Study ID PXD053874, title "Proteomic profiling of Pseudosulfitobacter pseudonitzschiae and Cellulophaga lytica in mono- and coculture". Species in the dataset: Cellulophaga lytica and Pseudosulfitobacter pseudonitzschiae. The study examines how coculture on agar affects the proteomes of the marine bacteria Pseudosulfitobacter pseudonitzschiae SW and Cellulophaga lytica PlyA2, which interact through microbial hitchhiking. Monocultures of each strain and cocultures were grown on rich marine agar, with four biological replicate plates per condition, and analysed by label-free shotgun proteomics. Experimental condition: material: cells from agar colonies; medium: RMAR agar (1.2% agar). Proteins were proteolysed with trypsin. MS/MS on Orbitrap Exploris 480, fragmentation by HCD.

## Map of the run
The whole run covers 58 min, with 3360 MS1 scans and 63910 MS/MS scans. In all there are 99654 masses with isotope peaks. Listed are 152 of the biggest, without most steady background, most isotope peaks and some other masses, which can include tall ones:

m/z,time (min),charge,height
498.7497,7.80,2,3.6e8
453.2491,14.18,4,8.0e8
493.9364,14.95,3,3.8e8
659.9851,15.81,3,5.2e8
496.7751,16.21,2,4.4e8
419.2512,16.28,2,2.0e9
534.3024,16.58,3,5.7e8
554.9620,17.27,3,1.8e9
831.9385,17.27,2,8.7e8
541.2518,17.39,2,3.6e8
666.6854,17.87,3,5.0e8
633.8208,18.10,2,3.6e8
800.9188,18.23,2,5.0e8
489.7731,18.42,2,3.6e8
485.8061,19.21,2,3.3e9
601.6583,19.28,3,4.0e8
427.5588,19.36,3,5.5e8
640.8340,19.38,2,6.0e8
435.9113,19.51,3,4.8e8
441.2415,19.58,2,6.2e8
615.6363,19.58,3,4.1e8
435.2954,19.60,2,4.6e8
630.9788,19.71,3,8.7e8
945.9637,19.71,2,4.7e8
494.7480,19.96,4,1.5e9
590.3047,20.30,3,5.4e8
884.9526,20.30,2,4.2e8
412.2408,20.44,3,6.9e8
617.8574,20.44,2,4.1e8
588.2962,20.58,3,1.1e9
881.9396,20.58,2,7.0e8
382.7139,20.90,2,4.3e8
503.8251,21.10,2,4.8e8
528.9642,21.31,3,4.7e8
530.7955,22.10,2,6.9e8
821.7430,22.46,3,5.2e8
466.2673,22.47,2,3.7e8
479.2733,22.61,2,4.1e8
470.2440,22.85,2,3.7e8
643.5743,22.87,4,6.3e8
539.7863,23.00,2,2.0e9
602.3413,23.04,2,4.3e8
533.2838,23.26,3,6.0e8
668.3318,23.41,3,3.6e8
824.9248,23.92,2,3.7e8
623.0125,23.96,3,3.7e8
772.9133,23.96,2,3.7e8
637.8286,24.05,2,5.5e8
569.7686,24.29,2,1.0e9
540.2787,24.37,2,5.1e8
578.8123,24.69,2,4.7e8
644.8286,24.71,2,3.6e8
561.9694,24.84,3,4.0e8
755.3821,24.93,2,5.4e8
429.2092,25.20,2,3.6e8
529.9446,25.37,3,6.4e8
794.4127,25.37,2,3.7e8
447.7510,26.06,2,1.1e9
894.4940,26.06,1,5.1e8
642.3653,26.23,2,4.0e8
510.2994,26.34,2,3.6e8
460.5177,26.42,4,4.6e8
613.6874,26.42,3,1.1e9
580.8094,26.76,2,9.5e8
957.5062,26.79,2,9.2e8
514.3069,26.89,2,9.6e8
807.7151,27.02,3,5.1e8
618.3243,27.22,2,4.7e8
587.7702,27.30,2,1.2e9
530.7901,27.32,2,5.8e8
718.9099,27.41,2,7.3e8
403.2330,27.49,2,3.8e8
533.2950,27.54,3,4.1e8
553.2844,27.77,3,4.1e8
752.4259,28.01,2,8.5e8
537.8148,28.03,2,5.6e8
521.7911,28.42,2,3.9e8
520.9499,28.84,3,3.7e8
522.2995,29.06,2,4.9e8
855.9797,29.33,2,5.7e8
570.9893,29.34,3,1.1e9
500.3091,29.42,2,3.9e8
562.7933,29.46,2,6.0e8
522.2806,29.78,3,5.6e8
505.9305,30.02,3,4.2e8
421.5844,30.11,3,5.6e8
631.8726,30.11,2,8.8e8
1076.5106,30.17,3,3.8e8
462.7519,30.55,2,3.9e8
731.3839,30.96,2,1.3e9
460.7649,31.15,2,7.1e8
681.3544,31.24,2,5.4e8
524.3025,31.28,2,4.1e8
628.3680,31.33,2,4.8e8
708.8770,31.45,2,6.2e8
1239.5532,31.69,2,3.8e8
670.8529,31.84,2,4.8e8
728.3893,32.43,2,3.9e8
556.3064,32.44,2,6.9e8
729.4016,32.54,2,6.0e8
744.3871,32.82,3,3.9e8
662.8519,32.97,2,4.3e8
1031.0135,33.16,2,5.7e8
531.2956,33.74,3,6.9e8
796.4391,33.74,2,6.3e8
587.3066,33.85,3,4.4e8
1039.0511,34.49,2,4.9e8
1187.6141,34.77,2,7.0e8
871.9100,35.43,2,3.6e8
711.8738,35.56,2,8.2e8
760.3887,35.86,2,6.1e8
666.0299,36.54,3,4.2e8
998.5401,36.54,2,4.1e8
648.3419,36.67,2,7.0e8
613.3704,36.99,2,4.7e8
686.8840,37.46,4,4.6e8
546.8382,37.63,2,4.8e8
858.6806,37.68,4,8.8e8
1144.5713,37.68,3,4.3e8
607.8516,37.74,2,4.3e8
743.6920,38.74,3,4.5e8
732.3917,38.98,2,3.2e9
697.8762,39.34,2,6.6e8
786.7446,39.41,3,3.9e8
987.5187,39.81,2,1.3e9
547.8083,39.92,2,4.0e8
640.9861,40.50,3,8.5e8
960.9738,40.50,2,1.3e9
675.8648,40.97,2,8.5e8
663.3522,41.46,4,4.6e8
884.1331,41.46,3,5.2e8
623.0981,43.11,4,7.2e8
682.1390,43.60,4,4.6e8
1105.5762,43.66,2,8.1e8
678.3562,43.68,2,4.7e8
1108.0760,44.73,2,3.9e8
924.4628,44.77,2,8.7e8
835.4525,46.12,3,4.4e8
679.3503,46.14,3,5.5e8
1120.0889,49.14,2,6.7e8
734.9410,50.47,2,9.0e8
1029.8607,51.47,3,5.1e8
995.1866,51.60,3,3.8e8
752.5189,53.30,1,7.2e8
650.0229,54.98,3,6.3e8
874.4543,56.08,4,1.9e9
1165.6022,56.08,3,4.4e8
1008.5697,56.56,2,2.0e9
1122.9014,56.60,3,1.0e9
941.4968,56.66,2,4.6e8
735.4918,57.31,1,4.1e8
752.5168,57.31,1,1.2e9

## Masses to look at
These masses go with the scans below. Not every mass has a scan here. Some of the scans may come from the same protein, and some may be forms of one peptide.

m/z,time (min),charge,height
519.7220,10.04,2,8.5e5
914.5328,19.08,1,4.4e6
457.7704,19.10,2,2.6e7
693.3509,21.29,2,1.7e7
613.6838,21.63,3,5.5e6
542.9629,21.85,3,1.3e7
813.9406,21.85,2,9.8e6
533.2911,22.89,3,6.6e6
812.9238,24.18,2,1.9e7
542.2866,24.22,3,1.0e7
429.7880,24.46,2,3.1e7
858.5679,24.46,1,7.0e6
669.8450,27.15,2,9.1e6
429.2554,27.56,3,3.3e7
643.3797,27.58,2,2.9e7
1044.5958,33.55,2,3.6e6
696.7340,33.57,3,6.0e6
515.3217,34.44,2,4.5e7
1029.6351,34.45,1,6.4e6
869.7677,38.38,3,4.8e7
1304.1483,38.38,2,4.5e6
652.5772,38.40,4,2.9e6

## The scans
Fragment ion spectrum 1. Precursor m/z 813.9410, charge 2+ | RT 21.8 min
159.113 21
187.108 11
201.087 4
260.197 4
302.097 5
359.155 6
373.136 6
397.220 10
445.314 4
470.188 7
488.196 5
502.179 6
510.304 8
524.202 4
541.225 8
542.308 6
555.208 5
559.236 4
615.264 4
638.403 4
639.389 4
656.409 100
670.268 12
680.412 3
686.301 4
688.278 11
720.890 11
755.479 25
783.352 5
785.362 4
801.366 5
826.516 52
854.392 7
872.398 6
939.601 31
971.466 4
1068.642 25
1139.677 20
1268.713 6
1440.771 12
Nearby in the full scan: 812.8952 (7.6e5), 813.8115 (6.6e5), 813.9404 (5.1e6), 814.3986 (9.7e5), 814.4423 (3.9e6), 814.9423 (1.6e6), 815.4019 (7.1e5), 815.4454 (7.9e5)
Sequence: SVGDEAEIAVPNGKIK
Est. probability: 0.99
Protein: Transcription elongation factor GreA (greA, F0RE72)
Peaks accounted for: 159.113 a2, 187.108 b2, 201.087 internal EA, 260.197 y2, 302.097 internal GDE, 359.155 b4, 373.136 internal GDEA, 397.220 internal PNGK, 445.314 y4, 470.188 b5-18, 488.196 b5, 510.304 internal PNGKI, 541.225 b6-18, 559.236 b6, 656.409 y6, 670.268 b7-18, 688.278 b7, 720.890 y14^2+, 755.479 y7, 783.352 b8-18, 801.366 b8, 826.516 y8, 854.392 b9-18, 872.398 b9, 939.601 y9, 971.466 b10, 1068.642 y10, 1139.677 y11, 1268.713 y12, 1440.771 y14

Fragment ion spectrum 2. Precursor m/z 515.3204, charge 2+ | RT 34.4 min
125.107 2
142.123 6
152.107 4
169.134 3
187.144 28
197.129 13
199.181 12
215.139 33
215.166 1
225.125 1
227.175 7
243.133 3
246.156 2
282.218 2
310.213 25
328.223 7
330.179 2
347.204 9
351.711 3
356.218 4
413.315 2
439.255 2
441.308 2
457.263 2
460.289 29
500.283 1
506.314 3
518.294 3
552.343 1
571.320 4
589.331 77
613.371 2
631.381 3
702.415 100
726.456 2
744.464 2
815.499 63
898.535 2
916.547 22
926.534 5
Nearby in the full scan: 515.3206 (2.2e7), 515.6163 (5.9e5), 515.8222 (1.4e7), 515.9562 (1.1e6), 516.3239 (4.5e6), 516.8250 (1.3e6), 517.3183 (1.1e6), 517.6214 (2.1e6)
Sequence: LTILEITRA
Est. probability: 0.99
Protein: Transcription elongation factor GreA (greA, F0RE72)
Peaks accounted for: 187.144 a2, 197.129 b2-18, 199.181 internal IL-28, 215.139 b2, 225.125 internal LE-18, 227.175 internal IL, 243.133 internal LE, 246.156 y2, 310.213 b3-18, 328.223 b3, 330.179 y3-17, 347.204 y3, 351.711 y6^2+, 356.218 internal ILE, 413.315 a4, 441.308 b4, 457.263 internal TILE, 460.289 y4, 500.283 internal EITR, 506.314 precursor-18^2+, 552.343 b5-18, 571.320 y5-18, 589.331 y5, 702.415 y6, 815.499 y7, 898.535 y8-18, 916.547 y8

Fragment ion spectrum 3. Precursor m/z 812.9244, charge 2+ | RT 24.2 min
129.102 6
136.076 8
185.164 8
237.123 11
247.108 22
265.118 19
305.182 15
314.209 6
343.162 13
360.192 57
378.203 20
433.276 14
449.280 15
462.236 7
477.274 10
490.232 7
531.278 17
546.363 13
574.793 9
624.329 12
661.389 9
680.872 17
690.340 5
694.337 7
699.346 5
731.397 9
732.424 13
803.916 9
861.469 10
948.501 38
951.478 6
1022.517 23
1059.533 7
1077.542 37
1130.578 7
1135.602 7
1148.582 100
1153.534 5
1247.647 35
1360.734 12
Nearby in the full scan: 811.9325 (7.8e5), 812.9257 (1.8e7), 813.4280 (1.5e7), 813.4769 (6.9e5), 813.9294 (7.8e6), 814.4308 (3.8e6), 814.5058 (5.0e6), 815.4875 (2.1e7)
Sequence: YTLVAESEADLKTGK
Est. probability: 0.99
Protein: Transcription elongation factor GreA (greA, F0RE72)
Peaks accounted for: 129.102 y1-18, 136.076 imm(Y), 237.123 a2, 247.108 b2-18, 265.118 b2, 305.182 y3, 314.209 internal TLV, 360.192 b3-18, 378.203 b3, 433.276 y4, 449.280 a4, 477.274 b4, 546.363 y5, 574.793 y11^2+, 624.329 y12^2+, 661.389 y6, 680.872 y13^2+, 731.397 y14^2+, 732.424 y7, 803.916 precursor-18^2+, 861.469 y8, 948.501 y9, 1059.533 y10-18, 1077.542 y10, 1130.578 y11-18, 1148.582 y11, 1247.647 y12, 1360.734 y13
Another precursor seems to contribute: LNDFIAEKYPGTEK [z=2] - 343.162 b3, 490.232 b4, 531.278 y5, 694.337 y6, 951.478 y8, 1022.517 y9, 1135.602 y10

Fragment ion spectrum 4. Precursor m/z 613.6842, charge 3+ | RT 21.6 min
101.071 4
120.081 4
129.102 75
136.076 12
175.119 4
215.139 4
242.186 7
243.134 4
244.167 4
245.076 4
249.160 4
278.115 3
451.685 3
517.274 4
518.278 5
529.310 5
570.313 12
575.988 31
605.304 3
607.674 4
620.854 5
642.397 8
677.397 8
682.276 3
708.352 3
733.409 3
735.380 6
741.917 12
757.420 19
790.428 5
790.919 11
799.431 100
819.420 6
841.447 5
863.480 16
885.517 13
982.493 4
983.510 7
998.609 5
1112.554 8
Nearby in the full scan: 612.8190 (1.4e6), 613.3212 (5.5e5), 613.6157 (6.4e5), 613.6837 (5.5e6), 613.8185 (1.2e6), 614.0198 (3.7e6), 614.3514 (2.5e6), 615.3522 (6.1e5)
Sequence: LKDELNQLKDIERPK
Est. probability: 0.99
Protein: Transcription elongation factor GreA (greA, F0RE72)
Peaks accounted for: 101.071 imm(Q), 129.102 y1-18, 215.139 internal EL-28, 242.186 b2, 243.134 internal EL, 244.167 y2, 245.076 internal DE, 529.310 y4, 575.988 y14^3+, 607.674 precursor-18^3+, 620.854 y10^2+, 642.397 y5, 677.397 y11^2+, 733.409 y12-17^2+, 741.917 y12^2+, 757.420 y6, 790.428 y13-18^2+, 790.919 y13-17^2+, 799.431 y13^2+, 841.447 b7, 863.480 y14^2+, 885.517 y7, 998.609 y8

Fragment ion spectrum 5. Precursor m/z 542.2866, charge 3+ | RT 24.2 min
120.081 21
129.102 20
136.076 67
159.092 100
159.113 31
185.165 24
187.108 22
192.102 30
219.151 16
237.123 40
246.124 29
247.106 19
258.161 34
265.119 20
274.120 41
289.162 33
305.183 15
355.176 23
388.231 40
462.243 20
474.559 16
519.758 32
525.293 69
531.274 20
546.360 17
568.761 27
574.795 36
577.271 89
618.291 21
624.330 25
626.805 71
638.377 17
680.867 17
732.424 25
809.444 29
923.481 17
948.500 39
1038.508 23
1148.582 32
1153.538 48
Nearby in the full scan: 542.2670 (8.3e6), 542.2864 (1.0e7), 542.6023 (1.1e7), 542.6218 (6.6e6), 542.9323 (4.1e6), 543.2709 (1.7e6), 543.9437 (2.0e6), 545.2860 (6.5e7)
The same neutral mass as scan 3, in a different charge state and at about the same time. The peaks in common include that scan's y3, y5, y7, y9, y11, y11^2+, y12^2+ and y13^2+.
Sequence: YTLVAESEADLKTGK
Est. probability: 0.99
Protein: Transcription elongation factor GreA (greA, F0RE72)
Peaks accounted for: 129.102 y1-18, 136.076 imm(Y), 187.108 y2-17, 237.123 a2, 247.106 b2-18, 265.119 b2, 305.183 y3, 546.360 y5, 574.795 y11^2+, 624.330 y12^2+, 680.867 y13^2+, 732.424 y7, 948.500 y9, 1148.582 y11
Another precursor seems to contribute: VSWVDDNGNIHVNR [z=3] - 289.162 y2, 388.231 y3, 525.293 y4, 638.377 y5, 809.444 y7, 923.481 y8, 1038.508 y9, 1153.538 y10

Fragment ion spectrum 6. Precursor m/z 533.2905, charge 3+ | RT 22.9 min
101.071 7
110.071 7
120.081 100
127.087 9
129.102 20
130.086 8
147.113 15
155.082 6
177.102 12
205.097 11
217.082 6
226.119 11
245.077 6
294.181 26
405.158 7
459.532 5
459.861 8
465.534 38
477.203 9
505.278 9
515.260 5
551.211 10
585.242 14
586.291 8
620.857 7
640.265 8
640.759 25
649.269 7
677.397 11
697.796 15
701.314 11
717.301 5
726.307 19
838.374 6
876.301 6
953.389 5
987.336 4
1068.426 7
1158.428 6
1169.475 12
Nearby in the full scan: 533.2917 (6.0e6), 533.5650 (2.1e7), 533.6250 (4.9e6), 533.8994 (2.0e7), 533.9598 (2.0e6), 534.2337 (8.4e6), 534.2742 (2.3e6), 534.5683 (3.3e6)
Sequence: DELNQLKDIERPK
Est. probability: 0.90
Protein: Transcription elongation factor GreA (greA, F0RE72)
Peaks accounted for: 101.071 imm(Q), 129.102 y1-18, 130.086 y1-17, 147.113 y1, 217.082 a2, 245.077 b2, 620.857 y10^2+, 677.397 y11^2+
Another precursor seems to contribute: FGPQTDDHDYEFK [z=3] - 205.097 b2, 294.181 y2, 586.291 y4, 701.314 y5, 838.374 y6, 1068.426 y8, 1169.475 y9

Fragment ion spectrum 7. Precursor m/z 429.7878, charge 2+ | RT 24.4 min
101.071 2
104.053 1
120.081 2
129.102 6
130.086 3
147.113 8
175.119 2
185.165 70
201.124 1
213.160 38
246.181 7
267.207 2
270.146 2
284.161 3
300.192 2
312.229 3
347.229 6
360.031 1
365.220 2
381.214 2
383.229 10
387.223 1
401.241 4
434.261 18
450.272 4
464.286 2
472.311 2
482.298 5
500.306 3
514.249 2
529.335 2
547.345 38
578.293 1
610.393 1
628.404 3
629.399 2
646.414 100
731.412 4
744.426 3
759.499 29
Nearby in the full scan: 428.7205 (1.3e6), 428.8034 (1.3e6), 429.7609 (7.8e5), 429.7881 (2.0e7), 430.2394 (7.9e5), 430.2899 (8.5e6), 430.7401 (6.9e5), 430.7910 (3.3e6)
Sequence: VLVLSTVK
Est. probability: 0.99
Protein: Transcription elongation factor GreA (greA, F0RE72)
Peaks accounted for: 129.102 y1-18, 130.086 y1-17, 147.113 y1, 185.165 a2, 201.124 internal LS, 213.160 b2, 246.181 y2, 300.192 internal VLS, 312.229 b3, 347.229 y3, 401.241 internal VLST, 434.261 y4, 529.335 y5-18, 547.345 y5, 628.404 y6-18, 646.414 y6, 759.499 y7

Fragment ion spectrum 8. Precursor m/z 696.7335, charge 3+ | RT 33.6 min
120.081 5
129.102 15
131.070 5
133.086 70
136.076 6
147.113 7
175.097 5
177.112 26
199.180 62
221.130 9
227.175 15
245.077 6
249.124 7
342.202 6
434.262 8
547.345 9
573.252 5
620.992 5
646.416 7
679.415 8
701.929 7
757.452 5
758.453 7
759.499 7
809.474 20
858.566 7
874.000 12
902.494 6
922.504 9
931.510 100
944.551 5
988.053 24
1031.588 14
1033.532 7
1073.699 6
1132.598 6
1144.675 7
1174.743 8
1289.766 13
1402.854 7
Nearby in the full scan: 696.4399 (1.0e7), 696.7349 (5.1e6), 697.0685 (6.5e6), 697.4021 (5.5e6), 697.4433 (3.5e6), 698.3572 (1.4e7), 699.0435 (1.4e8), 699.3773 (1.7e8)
Relative to scan 7, the neutral mass is about 1229.62 Da heavier. The peaks in common include scan 7's y1, y4, y5, y6 and y7.
Sequence: IIDESQLDTSKVLVLSTVK
Est. probability: 0.99
Protein: Transcription elongation factor GreA (greA, F0RE72)
Peaks accounted for: 129.102 y1-18, 147.113 y1, 199.180 a2, 227.175 b2, 245.077 internal DE, 342.202 b3, 434.262 y4, 547.345 y5, 646.416 y6, 701.929 y13^2+, 757.452 y14-17^2+, 759.499 y7, 809.474 y15^2+, 858.566 y8, 874.000 y16^2+, 922.504 y17-18^2+, 931.510 y17^2+, 988.053 y18^2+, 1073.699 y10, 1174.743 y11, 1289.766 y12, 1402.854 y13

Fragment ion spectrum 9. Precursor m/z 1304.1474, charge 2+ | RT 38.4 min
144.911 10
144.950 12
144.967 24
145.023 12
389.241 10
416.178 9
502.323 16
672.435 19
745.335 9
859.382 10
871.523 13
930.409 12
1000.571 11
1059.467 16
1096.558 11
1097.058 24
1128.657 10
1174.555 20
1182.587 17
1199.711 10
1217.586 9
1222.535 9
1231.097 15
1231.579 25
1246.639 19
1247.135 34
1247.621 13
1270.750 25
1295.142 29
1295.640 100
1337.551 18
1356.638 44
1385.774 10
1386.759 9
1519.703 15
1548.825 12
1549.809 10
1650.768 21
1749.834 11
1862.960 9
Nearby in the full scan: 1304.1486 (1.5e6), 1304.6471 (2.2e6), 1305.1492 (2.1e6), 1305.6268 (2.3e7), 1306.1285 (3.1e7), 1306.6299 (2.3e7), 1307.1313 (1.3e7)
Sequence: DKGDLSENAEYDAAKEAQGLLELK
Est. probability: 0.99
Protein: Transcription elongation factor GreA (greA, F0RE72)
Peaks accounted for: 389.241 y3, 416.178 b4, 502.323 y4, 672.435 y6, 745.335 b7, 859.382 b8, 871.523 y8, 930.409 b9, 1000.571 y9, 1059.467 b10, 1096.558 y20^2+, 1097.058 y20^2+ iso1, 1128.657 y10, 1174.555 b22^2+, 1182.587 y22^2+, 1199.711 y11, 1222.535 b11, 1231.097 b23^2+, 1246.639 y23^2+, 1247.135 y23^2+ iso1, 1270.750 y12, 1295.142 precursor-18^2+, 1295.640 precursor-17^2+, 1337.551 b12, 1385.774 y13, 1548.825 y14, 1862.960 y17

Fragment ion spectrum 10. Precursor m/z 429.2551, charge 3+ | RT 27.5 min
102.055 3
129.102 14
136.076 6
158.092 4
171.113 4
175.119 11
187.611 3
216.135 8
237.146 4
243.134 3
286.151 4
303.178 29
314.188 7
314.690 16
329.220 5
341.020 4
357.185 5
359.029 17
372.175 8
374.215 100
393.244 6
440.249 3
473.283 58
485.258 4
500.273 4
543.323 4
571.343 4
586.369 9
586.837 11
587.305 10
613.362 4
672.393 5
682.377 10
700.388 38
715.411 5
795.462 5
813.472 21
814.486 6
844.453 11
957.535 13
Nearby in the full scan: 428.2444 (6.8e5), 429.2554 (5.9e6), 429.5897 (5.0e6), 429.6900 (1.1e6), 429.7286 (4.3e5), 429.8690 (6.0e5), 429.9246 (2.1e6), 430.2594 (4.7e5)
Sequence: ISKLEEIVAGAR
Est. probability: 0.99
Protein: Transcription elongation factor GreA (greA, F0RE72)
Peaks accounted for: 102.055 imm(E), 158.092 y1-17, 171.113 internal VA, 175.119 y1, 187.611 y4^2+, 216.135 internal SK, 237.146 y5^2+, 243.134 internal LE, 286.151 y3-17, 303.178 y3, 329.220 b3, 357.185 y4-17, 372.175 internal LEE, 374.215 y4, 473.283 y5, 485.258 internal LEEI, 500.273 internal KLEE, 543.323 y10^2+, 571.343 b5, 586.369 y6, 586.837 y11^2+, 672.393 a6, 682.377 b6-18, 700.388 b6, 715.411 y7, 795.462 b7-18, 813.472 b7, 844.453 y8, 957.535 y9

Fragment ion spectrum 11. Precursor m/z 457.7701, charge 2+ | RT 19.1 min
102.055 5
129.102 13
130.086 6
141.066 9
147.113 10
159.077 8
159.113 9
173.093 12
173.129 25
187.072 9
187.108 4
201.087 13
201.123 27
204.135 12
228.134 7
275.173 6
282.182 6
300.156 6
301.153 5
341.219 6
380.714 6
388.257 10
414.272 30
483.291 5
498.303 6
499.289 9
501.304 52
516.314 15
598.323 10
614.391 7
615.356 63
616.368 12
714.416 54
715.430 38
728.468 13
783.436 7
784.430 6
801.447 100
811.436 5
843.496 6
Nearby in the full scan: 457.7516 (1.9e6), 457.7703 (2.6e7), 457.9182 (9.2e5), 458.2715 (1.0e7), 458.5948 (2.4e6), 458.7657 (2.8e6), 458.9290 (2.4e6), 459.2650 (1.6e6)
Sequence: ISVNSPIGK
Est. probability: 0.99
Protein: Transcription elongation factor GreA (greA, F0RE72)
Peaks accounted for: 129.102 y1-18, 130.086 y1-17, 147.113 y1, 173.129 a2, 187.108 y2-17, 201.123 b2, 204.135 y2, 282.182 b3-18, 301.153 internal SVN, 414.272 y4, 483.291 y5-18, 501.304 y5, 598.323 b6, 714.416 y7, 783.436 y8-18, 784.430 y8-17, 801.447 y8

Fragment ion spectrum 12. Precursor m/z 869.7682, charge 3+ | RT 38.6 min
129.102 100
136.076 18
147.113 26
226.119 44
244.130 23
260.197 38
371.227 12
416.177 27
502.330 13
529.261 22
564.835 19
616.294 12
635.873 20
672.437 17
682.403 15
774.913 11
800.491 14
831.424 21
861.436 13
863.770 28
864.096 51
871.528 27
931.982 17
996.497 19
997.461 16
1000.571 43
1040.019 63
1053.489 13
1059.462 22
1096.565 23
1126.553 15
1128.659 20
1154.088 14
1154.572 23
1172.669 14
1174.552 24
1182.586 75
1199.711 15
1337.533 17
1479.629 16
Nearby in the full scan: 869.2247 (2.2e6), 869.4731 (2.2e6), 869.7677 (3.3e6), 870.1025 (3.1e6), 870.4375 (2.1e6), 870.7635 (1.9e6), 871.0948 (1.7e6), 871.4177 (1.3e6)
Same neutral mass as scan 9, at another charge and at about the same time. The peaks in common include that scan's y4, y6, y8, y9, y10, y11, y20^2+ and y22^2+.
Sequence: DKGDLSENAEYDAAKEAQGLLELK
Est. probability: 0.99
Protein: Transcription elongation factor GreA (greA, F0RE72)
Peaks accounted for: 129.102 y1-18, 136.076 imm(Y), 147.113 y1, 226.119 b2-18, 244.130 b2, 260.197 y2, 371.227 y3-18, 416.177 b4, 502.330 y4, 529.261 b5, 564.835 y10^2+, 616.294 b6, 635.873 y12^2+, 672.437 y6, 774.913 y14^2+, 800.491 y7, 831.424 y23^3+, 863.770 precursor-18^3+, 864.096 precursor-17^3+, 871.528 y8, 931.982 y17^2+, 996.497 y18^2+, 1000.571 y9, 1040.019 y19^2+, 1053.489 b20^2+, 1059.462 b10, 1096.565 y20^2+, 1128.659 y10, 1154.088 y21^2+, 1174.552 b22^2+, 1182.586 y22^2+, 1199.711 y11, 1479.629 b14

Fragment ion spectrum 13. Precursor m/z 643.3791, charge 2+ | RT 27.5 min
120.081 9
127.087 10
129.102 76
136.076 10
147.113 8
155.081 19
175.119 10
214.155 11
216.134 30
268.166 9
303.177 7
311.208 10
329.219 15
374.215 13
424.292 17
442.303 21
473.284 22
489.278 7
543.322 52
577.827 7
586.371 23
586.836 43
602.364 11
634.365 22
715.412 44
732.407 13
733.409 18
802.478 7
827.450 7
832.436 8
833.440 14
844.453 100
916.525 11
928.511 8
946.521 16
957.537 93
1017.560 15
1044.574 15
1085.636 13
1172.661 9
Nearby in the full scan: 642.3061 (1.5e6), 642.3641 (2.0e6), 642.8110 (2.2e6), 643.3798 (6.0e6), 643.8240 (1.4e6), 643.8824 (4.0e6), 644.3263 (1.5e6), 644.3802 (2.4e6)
The same neutral mass as scan 10, in a different charge state and at about the same time. Shared peaks include scan 10's y4, y5, y6, y7, y8, y9, y10^2+ and y11^2+.
Sequence: ISKLEEIVAGAR
Est. probability: 0.99
Protein: Transcription elongation factor GreA (greA, F0RE72)
Peaks accounted for: 175.119 y1, 216.134 internal SK, 303.177 y3, 311.208 b3-18, 329.219 b3, 374.215 y4, 424.292 b4-18, 442.303 b4, 473.284 y5, 543.322 y10^2+, 577.827 y11-18^2+, 586.371 y6, 586.836 y11^2+, 715.412 y7, 844.453 y8, 957.537 y9, 1085.636 y10, 1172.661 y11

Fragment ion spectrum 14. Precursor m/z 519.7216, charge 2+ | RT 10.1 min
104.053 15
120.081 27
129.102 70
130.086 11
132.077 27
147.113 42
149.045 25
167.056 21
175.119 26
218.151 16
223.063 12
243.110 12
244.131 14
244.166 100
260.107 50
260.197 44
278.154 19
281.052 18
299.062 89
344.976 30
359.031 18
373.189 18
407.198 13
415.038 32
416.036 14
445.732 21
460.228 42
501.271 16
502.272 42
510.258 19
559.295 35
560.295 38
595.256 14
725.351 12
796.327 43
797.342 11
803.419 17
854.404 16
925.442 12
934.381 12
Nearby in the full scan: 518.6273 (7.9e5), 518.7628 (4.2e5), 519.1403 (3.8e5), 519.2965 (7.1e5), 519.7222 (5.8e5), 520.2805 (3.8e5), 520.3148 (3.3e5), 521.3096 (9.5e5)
Sequence: NQSNGMEMK
Est. probability: 0.99
Protein: Transcription elongation factor GreA (greA, F0RE72)
Peaks accounted for: 104.053 imm(M), 129.102 y1-18, 130.086 y1-17, 147.113 y1, 243.110 b2, 278.154 y2, 407.198 y3, 595.256 y5, 796.327 y7

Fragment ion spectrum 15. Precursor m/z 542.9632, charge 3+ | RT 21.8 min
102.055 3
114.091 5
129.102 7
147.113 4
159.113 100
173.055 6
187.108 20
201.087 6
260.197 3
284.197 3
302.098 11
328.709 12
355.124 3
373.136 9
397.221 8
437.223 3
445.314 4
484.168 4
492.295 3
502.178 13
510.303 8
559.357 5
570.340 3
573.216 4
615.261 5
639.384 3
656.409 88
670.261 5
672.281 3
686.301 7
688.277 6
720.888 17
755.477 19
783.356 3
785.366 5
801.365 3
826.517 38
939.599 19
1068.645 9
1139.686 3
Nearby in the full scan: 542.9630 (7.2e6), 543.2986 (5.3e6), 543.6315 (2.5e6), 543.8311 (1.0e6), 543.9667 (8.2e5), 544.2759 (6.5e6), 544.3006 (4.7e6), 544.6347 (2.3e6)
Same neutral mass as scan 1, in a different charge state and at about the same time. The peaks in common include scan 1's y4, y6, y7, y8, y9, y10, y11 and y14^2+.
Sequence: SVGDEAEIAVPNGKIK
Est. probability: 0.99
Protein: Transcription elongation factor GreA (greA, F0RE72)
Peaks accounted for: 102.055 imm(E), 129.102 y1-18, 147.113 y1, 159.113 a2, 173.055 internal GD, 187.108 b2, 201.087 internal EA, 260.197 y2, 284.197 internal IAV, 302.098 internal GDE, 328.709 y6^2+, 373.136 internal GDEA, 397.221 internal PNGK, 445.314 y4, 510.303 internal PNGKI, 559.357 y5, 570.340 y11^2+, 639.384 y6-17, 656.409 y6, 670.261 b7-18, 688.277 b7, 720.888 y14^2+, 755.477 y7, 783.356 b8-18, 801.365 b8, 826.517 y8, 939.599 y9, 1068.645 y10, 1139.686 y11

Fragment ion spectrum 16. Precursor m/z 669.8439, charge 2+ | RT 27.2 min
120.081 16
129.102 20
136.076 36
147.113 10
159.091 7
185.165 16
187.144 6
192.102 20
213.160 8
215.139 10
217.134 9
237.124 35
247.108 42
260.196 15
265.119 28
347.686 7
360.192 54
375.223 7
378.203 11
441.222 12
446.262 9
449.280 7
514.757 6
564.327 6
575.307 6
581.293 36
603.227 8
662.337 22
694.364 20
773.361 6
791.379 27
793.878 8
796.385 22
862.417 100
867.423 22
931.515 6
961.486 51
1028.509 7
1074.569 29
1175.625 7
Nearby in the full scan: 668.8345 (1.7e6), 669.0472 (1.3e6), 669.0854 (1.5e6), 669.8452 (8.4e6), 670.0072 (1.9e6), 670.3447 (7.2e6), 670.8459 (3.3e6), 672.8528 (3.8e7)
Compared with scan 3, this peptide measures about 286.16 Da lighter. Shared peaks include that scan's b2 and b3. Shifted by that mass: that scan's y4 to 147.113 (y1 here), y5 to 260.196 (y2 here), y6 to 375.223 (y3 here), y7 to 446.262 (y4 here), y8 to 575.307 (y5 here).
Sequence: YTLVAESEADLK
Est. probability: 0.99
Protein: Transcription elongation factor GreA (greA, F0RE72)
Peaks accounted for: 129.102 y1-18, 136.076 imm(Y), 147.113 y1, 185.165 internal LV-28, 187.144 internal TL-28, 213.160 internal LV, 215.139 internal TL, 237.124 a2, 247.108 b2-18, 260.196 y2, 265.119 b2, 360.192 b3-18, 375.223 y3, 378.203 b3, 446.262 y4, 575.307 y5, 662.337 y6, 791.379 y7, 862.417 y8, 961.486 y9, 1074.569 y10, 1175.625 y11

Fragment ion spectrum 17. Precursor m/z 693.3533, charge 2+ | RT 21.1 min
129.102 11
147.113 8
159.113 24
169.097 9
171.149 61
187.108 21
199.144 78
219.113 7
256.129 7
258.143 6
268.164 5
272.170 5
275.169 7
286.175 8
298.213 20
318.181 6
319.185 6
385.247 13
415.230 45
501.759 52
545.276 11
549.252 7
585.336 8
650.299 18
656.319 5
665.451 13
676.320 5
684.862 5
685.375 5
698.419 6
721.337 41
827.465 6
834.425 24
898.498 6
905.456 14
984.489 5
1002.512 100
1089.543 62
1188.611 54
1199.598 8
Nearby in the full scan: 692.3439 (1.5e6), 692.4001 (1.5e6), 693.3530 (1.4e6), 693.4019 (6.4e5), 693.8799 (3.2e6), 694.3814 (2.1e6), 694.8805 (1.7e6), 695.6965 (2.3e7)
Relative to scan 1, this peptide measures about 241.18 Da lighter. The peaks in common include scan 1's b2. Shifted by that mass: scan 1's y6 to 415.230 (y4 here), y8 to 585.336 (y6 here), y9 to 698.419 (y7 here), y10 to 827.465 (y8 here), y11 to 898.498 (y9 here).
Sequence: SVGDEAEIAVPNGK
Est. probability: 0.99
Protein: Transcription elongation factor GreA (greA, F0RE72)
Peaks accounted for: 129.102 y1-18, 147.113 y1, 159.113 a2, 169.097 b2-18, 187.108 b2, 318.181 y3, 415.230 y4, 585.336 y6, 698.419 y7, 827.465 y8, 898.498 y9, 1199.598 y12
Another precursor seems to contribute: VVVSPAIATSDAEK [z=2] - 199.144 b2, 298.213 b3, 385.247 b4, 549.252 y5, 650.299 y6, 721.337 y7, 834.425 y8, 905.456 y9, 1002.512 y10, 1089.543 y11, 1188.611 y12

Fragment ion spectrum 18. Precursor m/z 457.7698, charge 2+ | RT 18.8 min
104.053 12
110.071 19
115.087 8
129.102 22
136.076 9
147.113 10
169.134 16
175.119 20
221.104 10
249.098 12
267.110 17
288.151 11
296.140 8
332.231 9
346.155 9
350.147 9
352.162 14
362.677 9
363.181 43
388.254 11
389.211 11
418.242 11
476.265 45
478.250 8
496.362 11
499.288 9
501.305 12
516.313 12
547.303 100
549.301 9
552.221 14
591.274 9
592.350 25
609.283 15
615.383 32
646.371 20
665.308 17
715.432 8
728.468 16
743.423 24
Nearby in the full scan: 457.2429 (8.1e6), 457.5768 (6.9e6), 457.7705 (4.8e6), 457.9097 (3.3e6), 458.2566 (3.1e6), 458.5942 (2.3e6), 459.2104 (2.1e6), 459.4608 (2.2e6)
Sequence: ISVNSPIGK
Est. probability: 0.90
Protein: Transcription elongation factor GreA (greA, F0RE72)
Peaks accounted for: 129.102 y1-18, 147.113 y1, 501.305 y5
Another precursor seems to contribute: EHTKMPVALGMR [z=3] - 175.119 y1, 267.110 b2, 363.181 y3, 476.265 y4, 547.303 y5, 646.371 y6, 743.423 y7

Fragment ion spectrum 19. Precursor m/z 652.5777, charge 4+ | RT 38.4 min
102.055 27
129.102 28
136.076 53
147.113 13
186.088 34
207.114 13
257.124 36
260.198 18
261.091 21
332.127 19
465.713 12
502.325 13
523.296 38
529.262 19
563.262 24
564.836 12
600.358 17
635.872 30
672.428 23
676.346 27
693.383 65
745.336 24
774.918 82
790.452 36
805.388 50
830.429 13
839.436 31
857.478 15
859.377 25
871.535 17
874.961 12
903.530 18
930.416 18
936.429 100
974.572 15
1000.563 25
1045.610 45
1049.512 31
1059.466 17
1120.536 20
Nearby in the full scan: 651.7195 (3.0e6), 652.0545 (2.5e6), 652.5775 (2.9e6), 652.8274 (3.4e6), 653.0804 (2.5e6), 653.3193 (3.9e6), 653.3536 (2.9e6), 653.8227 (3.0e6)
The same neutral mass as scan 12, in a different charge state and at about the same time. Recurring here: scan 12's y2, y4, y6, y8, y9, y10^2+, y12^2+ and y14^2+.
Sequence: DKGDLSENAEYDAAKEAQGLLELK
Est. probability: 0.99
Protein: Transcription elongation factor GreA (greA, F0RE72)
Peaks accounted for: 102.055 imm(E), 129.102 y1-18, 136.076 imm(Y), 147.113 y1, 186.088 internal NA, 257.124 internal AQG, 260.198 y2, 465.713 b9^2+, 502.325 y4, 529.262 b5, 564.836 y10^2+, 600.358 y11^2+, 635.872 y12^2+, 672.428 y6, 693.383 y13^2+, 745.336 b7, 774.918 y14^2+, 830.429 y15-18^2+, 839.436 y15^2+, 859.377 b8, 871.535 y8, 874.961 y16^2+, 930.416 b9, 1000.563 y9, 1059.466 b10

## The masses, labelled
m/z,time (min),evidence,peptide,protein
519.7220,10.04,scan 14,NQSNGMEMK,greA
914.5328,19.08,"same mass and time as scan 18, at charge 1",ISVNSPIGK,greA
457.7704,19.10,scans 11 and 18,ISVNSPIGK,greA
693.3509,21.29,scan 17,SVGDEAEIAVPNGK,greA
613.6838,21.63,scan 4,LKDELNQLKDIERPK,greA
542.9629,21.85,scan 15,SVGDEAEIAVPNGKIK,greA
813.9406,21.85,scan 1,SVGDEAEIAVPNGKIK,greA
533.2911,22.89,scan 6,DELNQLKDIERPK,greA
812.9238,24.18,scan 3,YTLVAESEADLKTGK,greA
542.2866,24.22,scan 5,YTLVAESEADLKTGK,greA
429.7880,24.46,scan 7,VLVLSTVK,greA
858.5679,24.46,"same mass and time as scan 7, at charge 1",VLVLSTVK,greA
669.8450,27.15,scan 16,YTLVAESEADLK,greA
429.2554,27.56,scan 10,ISKLEEIVAGAR,greA
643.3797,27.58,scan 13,ISKLEEIVAGAR,greA
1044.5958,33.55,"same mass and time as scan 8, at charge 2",IIDESQLDTSKVLVLSTVK,greA
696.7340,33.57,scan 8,IIDESQLDTSKVLVLSTVK,greA
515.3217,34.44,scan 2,LTILEITRA,greA
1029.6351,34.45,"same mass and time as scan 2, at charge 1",LTILEITRA,greA
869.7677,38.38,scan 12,DKGDLSENAEYDAAKEAQGLLELK,greA
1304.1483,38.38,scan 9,DKGDLSENAEYDAAKEAQGLLELK,greA
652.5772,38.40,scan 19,DKGDLSENAEYDAAKEAQGLLELK,greA

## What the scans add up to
- Scans 1, 2, 3, 4, 5, 6, 7, 8, 9, 10, 11, 12, 13, 14, 15, 16, 17, 18 and 19: 13 peptides of Transcription elongation factor GreA (greA, F0RE72). These scans cover residues 15-29, 39-93, 96-128 and 134-158 of its 158 residues.